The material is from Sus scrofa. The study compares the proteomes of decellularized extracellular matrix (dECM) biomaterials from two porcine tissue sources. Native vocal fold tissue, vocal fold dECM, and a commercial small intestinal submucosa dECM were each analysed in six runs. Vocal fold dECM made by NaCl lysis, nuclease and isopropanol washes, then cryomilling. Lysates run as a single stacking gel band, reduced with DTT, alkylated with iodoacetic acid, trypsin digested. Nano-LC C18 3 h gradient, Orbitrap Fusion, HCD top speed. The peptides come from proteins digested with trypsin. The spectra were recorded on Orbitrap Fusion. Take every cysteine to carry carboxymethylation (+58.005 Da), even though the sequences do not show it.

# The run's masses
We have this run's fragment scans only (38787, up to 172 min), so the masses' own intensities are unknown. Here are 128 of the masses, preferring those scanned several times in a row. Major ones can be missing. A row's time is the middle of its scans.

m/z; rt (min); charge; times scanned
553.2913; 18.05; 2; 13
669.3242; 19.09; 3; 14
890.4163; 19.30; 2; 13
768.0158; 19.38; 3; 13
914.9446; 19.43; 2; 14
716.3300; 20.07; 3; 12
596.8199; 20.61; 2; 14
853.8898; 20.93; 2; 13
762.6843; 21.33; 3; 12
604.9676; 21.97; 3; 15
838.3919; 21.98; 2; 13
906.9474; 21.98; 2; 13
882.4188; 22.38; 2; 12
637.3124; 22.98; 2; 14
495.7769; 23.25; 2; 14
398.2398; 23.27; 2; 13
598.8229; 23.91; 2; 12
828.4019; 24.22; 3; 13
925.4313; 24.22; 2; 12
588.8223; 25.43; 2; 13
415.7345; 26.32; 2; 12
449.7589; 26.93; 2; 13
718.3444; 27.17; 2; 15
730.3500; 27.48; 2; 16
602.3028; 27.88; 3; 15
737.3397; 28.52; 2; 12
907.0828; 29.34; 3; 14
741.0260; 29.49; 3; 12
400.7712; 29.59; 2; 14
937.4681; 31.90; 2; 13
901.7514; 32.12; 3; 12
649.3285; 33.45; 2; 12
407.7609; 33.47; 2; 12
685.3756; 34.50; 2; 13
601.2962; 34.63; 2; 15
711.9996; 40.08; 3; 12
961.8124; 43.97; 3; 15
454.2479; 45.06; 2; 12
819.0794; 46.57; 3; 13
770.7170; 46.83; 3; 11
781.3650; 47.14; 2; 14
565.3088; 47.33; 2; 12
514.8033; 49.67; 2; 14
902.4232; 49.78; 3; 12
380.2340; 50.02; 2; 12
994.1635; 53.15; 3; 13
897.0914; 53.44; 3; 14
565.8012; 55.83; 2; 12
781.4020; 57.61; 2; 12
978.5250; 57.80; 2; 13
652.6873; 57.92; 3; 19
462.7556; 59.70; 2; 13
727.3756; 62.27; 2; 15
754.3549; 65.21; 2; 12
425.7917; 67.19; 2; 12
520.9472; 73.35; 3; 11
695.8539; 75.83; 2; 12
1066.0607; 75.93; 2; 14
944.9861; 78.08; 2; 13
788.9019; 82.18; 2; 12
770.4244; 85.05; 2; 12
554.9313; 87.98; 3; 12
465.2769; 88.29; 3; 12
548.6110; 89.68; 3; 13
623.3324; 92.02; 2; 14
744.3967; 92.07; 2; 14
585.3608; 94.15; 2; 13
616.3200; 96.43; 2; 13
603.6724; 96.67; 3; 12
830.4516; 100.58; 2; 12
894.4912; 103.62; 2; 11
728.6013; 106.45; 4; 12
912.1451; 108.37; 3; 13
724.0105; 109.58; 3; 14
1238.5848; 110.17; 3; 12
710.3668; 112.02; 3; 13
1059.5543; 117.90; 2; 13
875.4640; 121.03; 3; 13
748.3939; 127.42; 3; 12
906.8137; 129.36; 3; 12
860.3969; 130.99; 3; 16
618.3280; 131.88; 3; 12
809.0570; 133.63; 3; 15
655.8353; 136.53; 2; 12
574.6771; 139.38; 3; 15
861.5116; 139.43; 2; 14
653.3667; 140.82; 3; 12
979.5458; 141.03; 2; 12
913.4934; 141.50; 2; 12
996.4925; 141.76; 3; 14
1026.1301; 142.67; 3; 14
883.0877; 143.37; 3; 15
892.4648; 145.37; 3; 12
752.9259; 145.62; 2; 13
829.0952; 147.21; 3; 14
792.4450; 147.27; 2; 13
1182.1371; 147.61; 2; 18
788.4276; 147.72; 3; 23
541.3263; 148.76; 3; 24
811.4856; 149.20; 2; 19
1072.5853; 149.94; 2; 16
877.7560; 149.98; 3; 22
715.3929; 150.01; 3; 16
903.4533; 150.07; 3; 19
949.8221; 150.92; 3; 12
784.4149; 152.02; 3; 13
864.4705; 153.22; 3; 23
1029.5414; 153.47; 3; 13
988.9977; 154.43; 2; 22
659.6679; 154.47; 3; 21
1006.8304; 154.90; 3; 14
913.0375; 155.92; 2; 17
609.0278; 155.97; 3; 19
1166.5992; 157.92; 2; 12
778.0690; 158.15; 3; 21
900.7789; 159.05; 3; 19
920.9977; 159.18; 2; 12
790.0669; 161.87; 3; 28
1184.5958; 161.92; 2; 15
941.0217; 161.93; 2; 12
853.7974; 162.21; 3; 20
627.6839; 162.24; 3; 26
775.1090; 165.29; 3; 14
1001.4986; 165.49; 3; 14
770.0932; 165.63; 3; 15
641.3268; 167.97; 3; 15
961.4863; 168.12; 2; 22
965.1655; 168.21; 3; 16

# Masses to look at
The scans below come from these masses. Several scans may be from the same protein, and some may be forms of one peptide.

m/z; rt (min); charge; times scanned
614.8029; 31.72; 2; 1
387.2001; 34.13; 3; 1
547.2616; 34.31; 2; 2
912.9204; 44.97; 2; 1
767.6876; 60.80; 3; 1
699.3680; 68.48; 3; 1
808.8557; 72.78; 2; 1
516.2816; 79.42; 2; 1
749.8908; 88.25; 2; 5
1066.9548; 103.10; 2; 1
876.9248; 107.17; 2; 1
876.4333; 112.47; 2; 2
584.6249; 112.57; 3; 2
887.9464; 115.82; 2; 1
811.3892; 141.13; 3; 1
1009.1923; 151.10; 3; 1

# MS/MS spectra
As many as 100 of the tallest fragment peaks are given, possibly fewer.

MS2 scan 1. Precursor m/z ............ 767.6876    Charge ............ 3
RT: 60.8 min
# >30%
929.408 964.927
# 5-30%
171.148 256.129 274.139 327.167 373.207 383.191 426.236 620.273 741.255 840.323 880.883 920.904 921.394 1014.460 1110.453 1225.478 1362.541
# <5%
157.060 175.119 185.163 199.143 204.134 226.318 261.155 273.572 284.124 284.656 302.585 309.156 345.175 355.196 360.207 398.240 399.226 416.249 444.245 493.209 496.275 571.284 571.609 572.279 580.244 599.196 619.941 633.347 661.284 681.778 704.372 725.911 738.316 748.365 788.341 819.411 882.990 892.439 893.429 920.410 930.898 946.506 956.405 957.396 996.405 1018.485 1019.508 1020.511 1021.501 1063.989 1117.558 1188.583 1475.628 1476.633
Peptide call: SSVVAPGEVLHDNGVVCSCAGGK
Certainty: 99%
Explained peaks: y2 at 204.134, y3 at 261.155, y5 at 493.209, y6 at 580.244, y7 at 741.255, y8 at 840.323, y10 at 996.405, y11 at 1110.453, y12 at 1225.478, y13 at 1362.541, y13²⁺ at 681.778, y14 at 1475.628, y14²⁺ at 738.316, y17²⁺ at 880.883, y18²⁺ at 929.408, y19²⁺ at 964.927, y20²⁺ at 1014.460, y21²⁺ at 1063.989, b3 at 274.139, b4 at 373.207, b5 at 444.245, y18-H2O²⁺ at 920.410, y19-NH3²⁺ at 956.405, b2-H2O at 157.060, b3-H2O at 256.129, b4-H2O at 355.196, b5-H2O at 426.236, a5 at 416.249, internal VV-CO at 171.148, internal VV at 199.143, internal PGE at 284.124, internal PGEV at 383.191, internal GEVL at 399.226, internal PGEVL at 496.275, y18-H2O²⁺ 13C at 920.904, y14 13C at 1476.633

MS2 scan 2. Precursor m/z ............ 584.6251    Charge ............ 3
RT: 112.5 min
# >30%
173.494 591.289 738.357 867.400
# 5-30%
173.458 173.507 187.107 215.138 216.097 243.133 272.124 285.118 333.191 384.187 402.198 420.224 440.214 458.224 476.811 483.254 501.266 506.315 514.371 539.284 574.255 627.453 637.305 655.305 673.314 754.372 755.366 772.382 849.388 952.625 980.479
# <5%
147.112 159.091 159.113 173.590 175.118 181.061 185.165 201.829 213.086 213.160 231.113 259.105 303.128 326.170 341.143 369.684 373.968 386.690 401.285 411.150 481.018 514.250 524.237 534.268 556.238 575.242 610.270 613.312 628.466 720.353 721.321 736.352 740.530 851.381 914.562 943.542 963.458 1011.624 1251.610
Peptide call: SQSVVGDVLEFGNSWK
Certainty: 99%
Explained peaks: y1 at 147.112, y2 at 333.191, y3 at 420.224, y4 at 534.268, y5 at 591.289, y6 at 738.357, y6²⁺ at 369.684, y7 at 867.400, y8 at 980.479, y11 at 1251.610, b2 at 216.097, b3 at 303.128, b4 at 402.198, b5 at 501.266, b7 at 673.314, b8 at 772.382, y5-NH3 at 574.255, y6-H2O at 720.353, y7-H2O at 849.388, y8-NH3 at 963.458, b3-H2O at 285.118, b4-H2O at 384.187, b5-H2O at 483.254, b7-H2O at 655.305, b8-H2O at 754.372, internal SV-CO at 159.113, internal VL-CO at 185.165, internal SV at 187.107, internal VL at 213.160, internal LE-CO at 215.138, internal LE at 243.133, internal GNS at 259.105, internal VGD at 272.124, W immonium at 159.091

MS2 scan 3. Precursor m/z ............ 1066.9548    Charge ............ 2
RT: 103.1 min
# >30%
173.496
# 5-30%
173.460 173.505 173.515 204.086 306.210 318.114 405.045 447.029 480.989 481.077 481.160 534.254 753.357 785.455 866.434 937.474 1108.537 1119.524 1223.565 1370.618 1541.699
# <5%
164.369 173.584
Peptide call: VCGLCGNFDGNALNDFTTR
Certainty: 90%
Explained peaks: y6 at 753.357, y7 at 866.434, y8 at 937.474, y10 at 1108.537, y11 at 1223.565, y12 at 1370.618, y14 at 1541.699, b3 at 318.114

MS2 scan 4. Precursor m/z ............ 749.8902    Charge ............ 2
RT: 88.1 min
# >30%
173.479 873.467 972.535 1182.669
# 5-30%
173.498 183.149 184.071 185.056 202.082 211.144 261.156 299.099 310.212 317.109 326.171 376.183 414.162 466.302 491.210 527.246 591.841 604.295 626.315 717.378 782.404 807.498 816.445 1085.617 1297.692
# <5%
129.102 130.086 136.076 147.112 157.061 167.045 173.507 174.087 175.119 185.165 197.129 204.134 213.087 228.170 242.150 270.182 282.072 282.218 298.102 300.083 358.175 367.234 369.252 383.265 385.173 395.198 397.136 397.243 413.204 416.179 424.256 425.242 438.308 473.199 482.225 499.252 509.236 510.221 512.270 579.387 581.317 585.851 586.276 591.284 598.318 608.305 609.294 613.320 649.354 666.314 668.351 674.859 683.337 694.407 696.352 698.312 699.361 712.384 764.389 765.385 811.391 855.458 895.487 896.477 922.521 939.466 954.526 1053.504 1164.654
Peptide call: none found

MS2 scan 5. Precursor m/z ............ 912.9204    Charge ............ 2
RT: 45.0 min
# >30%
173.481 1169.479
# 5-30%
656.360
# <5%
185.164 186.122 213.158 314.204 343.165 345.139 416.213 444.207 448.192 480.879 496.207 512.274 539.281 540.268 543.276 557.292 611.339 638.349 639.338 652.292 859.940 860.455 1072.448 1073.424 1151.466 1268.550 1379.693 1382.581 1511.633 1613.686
Peptide call: IVTENVPCGTTGVTCSK
Certainty: 99%
Explained peaks: y4 at 496.207, y6 at 652.292, y11 at 1169.479, y12 at 1268.550, y13 at 1382.581, y14 at 1511.633, b2 at 213.158, b3 at 314.204, b5 at 557.292, b6 at 656.360, y11-H2O at 1151.466, b5-H2O at 539.281, b5-NH3 at 540.268, b6-H2O at 638.349, b6-NH3 at 639.338, a2 at 185.164, internal TEN at 345.139, internal VTEN at 444.207

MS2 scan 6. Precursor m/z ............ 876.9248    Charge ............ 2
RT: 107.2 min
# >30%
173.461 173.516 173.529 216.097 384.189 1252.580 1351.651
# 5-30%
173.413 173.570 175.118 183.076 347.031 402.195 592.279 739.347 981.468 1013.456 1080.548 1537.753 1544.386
Relative to scan 2, this peptide measures about 0.98 Da heavier. The peaks in common include that scan's b2 and b4. Shifted by that mass: that scan's y5 to 592.279, y6 to 739.347, y8 to 981.468, y11 to 1252.580.
Peptide call: SQSVVGDVLEFGN(+0.98)SWK
Certainty: 85%
Also possible: another sequence or form, probability 15%
Explained peaks: y5 at 592.279, y6 at 739.347, y8 at 981.468, y9 at 1080.548, y11 at 1252.580, y12 at 1351.651, y14 at 1537.753, b2 at 216.097, b4 at 402.195, b4-H2O at 384.189

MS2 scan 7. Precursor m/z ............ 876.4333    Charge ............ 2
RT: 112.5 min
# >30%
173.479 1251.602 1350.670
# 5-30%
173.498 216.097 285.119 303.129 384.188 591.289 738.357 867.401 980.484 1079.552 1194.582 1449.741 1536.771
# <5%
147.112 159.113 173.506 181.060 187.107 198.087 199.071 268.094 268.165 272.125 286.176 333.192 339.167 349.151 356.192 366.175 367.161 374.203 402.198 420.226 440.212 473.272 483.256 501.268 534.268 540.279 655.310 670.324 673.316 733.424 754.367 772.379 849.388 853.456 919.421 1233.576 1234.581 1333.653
The same neutral mass as scan 2, in a different charge state and at about the same time. Recurring here: scan 2's y2, y3, y4, y5, y6, y7, y8 and y11.
Peptide call: SQSVVGDVLEFGNSWK
Certainty: 99%
Explained peaks: y1 at 147.112, y2 at 333.192, y3 at 420.226, y4 at 534.268, y5 at 591.289, y6 at 738.357, y7 at 867.401, y8 at 980.484, y9 at 1079.552, y9²⁺ at 540.279, y10 at 1194.582, y11 at 1251.602, y12 at 1350.670, y13 at 1449.741, y14 at 1536.771, b2 at 216.097, b3 at 303.129, b4 at 402.198, b5 at 501.268, b7 at 673.316, b8 at 772.379, y7-H2O at 849.388, y11-NH3 at 1234.581, y12-NH3 at 1333.653, b2-H2O at 198.087, b2-NH3 at 199.071, b3-H2O at 285.119, b4-H2O at 384.188, b5-H2O at 483.256, b7-H2O at 655.310, b8-H2O at 754.367, a4 at 374.203, a5 at 473.272, internal SV-CO at 159.113, internal SV at 187.107, internal SVV-H2O at 268.165, internal VGD at 272.125, internal SVV at 286.176

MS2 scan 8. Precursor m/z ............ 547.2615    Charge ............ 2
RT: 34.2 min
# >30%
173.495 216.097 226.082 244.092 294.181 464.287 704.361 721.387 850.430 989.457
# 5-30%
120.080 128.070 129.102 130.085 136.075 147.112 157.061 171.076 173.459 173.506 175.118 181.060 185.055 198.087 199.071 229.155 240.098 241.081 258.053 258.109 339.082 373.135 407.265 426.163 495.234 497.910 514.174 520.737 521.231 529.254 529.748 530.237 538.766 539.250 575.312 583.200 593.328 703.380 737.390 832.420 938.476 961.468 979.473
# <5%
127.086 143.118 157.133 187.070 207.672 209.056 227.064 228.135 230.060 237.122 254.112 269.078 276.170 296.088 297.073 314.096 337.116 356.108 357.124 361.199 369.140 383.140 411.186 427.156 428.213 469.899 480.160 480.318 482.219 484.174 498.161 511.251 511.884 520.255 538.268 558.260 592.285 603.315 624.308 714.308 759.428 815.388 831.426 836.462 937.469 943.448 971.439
Peptide call: NEEQEGLFK
Certainty: 99%
Explained peaks: y1 at 147.112, y2 at 294.181, y3 at 407.265, y4 at 464.287, y5 at 593.328, y6 at 721.387, y6²⁺ at 361.199, y7 at 850.430, y8 at 979.473, b2 at 244.092, b3 at 373.135, y1-H2O at 129.102, y1-NH3 at 130.085, y2-H2O at 276.170, y5-H2O at 575.312, y6-H2O at 703.380, y6-NH3 at 704.361, y7-H2O at 832.420, y8-H2O at 961.468, b2-H2O at 226.082, b2-NH3 at 227.064, b3-NH3 at 356.108, a2 at 216.097, internal EG at 187.070, internal EQ-H2O at 240.098, internal EQ at 258.109, internal QEGL at 428.213, F immonium at 120.080

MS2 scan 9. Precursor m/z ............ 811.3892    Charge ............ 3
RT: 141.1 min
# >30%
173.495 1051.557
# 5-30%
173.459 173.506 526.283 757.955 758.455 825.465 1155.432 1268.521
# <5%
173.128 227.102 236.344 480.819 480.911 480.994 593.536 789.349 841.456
Peptide call: VFIM(+15.99)DNCEELIPEYLNFIR
Certainty: 60%
Also possible: another sequence or form, probability 40%
Explained peaks: y6 at 825.465, y8 at 1051.557, y8²⁺ at 526.283, b9 at 1155.432, b10 at 1268.521

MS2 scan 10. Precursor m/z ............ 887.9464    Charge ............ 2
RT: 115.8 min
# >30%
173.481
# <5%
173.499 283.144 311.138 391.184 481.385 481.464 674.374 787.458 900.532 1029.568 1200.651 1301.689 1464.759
Peptide call: YFYTGNEILGLIDEK
Certainty: 99%
Explained peaks: y3 at 391.184, y6 at 674.374, y7 at 787.458, y8 at 900.532, y9 at 1029.568, y11 at 1200.651, y12 at 1301.689, y13 at 1464.759, b2 at 311.138, a2 at 283.144

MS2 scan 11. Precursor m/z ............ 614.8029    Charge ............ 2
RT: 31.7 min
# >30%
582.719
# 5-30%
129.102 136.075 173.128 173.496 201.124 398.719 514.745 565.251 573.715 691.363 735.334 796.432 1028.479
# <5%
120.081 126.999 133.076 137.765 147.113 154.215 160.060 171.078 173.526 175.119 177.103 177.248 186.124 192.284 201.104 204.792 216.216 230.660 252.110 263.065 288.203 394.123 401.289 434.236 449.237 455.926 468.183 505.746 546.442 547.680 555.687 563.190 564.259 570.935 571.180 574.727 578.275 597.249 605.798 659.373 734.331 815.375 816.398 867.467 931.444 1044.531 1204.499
Peptide call: TVCAHEELLR
Certainty: 99%
Explained peaks: y1 at 175.119, y2 at 288.203, y3 at 401.289, y5 at 659.373, y6 at 796.432, y6²⁺ at 398.719, y7 at 867.467, y7²⁺ at 434.236, y8 at 1028.479, y8²⁺ at 514.745, b2 at 201.124, a2 at 173.128, precursor-H2O²⁺ at 605.798

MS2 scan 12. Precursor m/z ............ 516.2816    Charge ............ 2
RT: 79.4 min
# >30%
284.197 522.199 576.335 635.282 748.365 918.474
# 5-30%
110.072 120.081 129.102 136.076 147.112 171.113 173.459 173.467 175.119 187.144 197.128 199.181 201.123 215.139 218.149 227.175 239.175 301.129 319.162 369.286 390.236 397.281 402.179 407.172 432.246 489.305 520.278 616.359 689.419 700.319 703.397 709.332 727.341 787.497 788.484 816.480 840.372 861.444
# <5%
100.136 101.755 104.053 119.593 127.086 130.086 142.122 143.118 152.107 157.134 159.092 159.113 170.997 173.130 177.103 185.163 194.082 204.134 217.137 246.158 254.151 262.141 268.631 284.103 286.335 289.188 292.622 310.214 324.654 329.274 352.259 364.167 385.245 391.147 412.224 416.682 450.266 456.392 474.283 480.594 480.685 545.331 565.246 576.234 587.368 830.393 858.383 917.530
Peptide call: LGLLLDCAR
Certainty: 99%
Explained peaks: y1 at 175.119, y2 at 246.158, y3 at 407.172, y4 at 522.199, y5 at 635.282, y6 at 748.365, y7 at 861.444, y8 at 918.474, b2 at 171.113, b3 at 284.197, b4 at 397.281, a2 at 143.118, a4 at 369.286

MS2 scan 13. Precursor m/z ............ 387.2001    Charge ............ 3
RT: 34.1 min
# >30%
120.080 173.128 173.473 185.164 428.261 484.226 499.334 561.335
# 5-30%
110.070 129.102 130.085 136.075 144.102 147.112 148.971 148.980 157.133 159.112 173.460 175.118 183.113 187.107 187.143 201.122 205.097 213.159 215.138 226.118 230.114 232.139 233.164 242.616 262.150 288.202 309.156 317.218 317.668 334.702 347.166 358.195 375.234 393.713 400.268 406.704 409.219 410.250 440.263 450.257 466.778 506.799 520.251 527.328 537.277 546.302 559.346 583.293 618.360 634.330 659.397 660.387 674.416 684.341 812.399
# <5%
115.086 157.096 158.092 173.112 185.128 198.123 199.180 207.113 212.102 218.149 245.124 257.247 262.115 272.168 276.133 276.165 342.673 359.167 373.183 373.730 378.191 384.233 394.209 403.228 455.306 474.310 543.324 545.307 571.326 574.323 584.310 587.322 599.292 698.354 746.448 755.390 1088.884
Peptide call: SLFGATVHDGR
Certainty: 99%
Explained peaks: y1 at 175.118, y2 at 232.139, y3 at 347.166, y4 at 484.226, y4²⁺ at 242.616, y5 at 583.293, y6 at 684.341, y6²⁺ at 342.673, y7²⁺ at 378.191, y8 at 812.399, y8²⁺ at 406.704, b2 at 201.122, y1-NH3 at 158.092, b2-H2O at 183.113, a2 at 173.128, internal GAT-H2O at 212.102, internal GAT at 230.114, internal FGA at 276.133, internal ATVH at 409.219, H immonium at 110.070, F immonium at 120.080

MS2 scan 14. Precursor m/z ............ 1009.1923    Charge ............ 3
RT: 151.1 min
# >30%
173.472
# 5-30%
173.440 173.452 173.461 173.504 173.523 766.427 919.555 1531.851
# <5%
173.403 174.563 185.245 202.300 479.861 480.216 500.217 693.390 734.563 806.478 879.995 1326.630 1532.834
Peptide call: SPVPSLPSTTPCTPAPLCQLLLTQVFAK
Certainty: 60%
Also possible: another sequence or form, probability 40%
Explained peaks: y6 at 693.390, y7 at 806.478, y8 at 919.555, y13 at 1531.851, y13²⁺ at 766.427, b13 at 1326.630

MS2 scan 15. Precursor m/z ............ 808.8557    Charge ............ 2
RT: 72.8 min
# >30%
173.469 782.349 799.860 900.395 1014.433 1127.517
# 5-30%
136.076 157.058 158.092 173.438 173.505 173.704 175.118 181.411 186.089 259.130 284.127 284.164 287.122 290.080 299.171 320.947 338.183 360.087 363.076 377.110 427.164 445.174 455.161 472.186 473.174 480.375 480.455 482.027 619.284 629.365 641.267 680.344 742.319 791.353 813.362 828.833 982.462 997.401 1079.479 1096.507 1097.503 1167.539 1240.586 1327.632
Peptide call: QCSIINSATFSACR
Certainty: 99%
Explained peaks: y1 at 175.118, y5 at 641.267, y6 at 742.319, y7 at 813.362, y8 at 900.395, y9 at 1014.433, y10 at 1127.517, y11 at 1240.586, y12 at 1327.632, b2 at 290.080, b3 at 377.110, y1-NH3 at 158.092, y9-NH3 at 997.401, b3-NH3 at 360.087, b4-H2O at 472.186, b4-NH3 at 473.174, precursor-H2O²⁺ at 799.860

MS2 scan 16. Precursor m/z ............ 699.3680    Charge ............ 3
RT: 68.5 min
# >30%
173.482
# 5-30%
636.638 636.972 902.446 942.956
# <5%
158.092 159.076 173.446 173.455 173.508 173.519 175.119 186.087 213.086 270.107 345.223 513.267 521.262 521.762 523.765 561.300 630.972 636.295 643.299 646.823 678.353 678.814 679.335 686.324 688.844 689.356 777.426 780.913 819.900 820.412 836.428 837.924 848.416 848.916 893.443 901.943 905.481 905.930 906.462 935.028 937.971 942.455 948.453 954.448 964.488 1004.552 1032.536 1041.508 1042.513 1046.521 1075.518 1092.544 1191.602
Peptide call: ELHQLGVQVQQFQDVATR
Certainty: 99%
Explained peaks: y1 at 175.119, y5 at 561.300, y6 at 689.356, y7 at 836.428, y8 at 964.488, y9 at 1092.544, y10 at 1191.602, b6 at 678.353, b7 at 777.426, b8 at 905.481, b9 at 1004.552, y1-NH3 at 158.092, y9-NH3 at 1075.518, b16-NH3²⁺ at 902.446

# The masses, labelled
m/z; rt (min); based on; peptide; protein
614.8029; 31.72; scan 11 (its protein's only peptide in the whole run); TVCAHEELLR; Microfibrillar-associated protein 2 (A0A8D0MTF1) (rests on one peptide)
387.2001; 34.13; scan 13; SLFGATVHDGR; BTB domain-containing protein (A0A8D1K378)
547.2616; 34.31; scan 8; NEEQEGLFK; MUC5B
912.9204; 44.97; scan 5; IVTENVPCGTTGVTCSK; MUC5B
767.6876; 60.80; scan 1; SSVVAPGEVLHDNGVVCSCAGGK; MUC5B
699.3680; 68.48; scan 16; ELHQLGVQVQQFQDVATR; SPTB
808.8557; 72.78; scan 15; QCSIINSATFSACR; MUC5B
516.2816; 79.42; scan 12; LGLLLDCAR; BTB domain-containing protein (A0A8D1K378)
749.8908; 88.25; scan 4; unknown; -
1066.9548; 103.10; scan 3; VCGLCGNFDGNALNDFTTR; a variant or close relative of MUC5B
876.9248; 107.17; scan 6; SQSVVGDVLEFGN(+0.98)SWK; MUC5B
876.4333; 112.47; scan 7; SQSVVGDVLEFGNSWK; MUC5B
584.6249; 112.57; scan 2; SQSVVGDVLEFGNSWK; MUC5B
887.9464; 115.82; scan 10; YFYTGNEILGLIDEK; SPTB
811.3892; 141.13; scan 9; VFIM(+15.99)DNCEELIPEYLNFIR (uncertain); HSP90AA1, if the peptide is right
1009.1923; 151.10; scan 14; SPVPSLPSTTPCTPAPLCQLLLTQVFAK (uncertain); a variant or close relative of MUC5B, if the peptide is right

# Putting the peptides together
- Scans 1, 2, 3, 5, 6, 7, 8 and 15: 6 peptides of Mucin 5B, oligomeric mucus/gel-forming (MUC5B, A0A8W4FBP7) or of its close relatives. Scan 14 may belong here too.
- Scans 10 and 16: 2 peptides of Spectrin beta chain (SPTB, A0A4X1UEV8). These scans cover residues 1906-1920 and 1948-1965 of its 2434 residues.
- Scans 12 and 13: 2 peptides of BTB domain-containing protein (A0A8D1K378). These scans cover residues 139-147 and 504-514 of its 624 residues.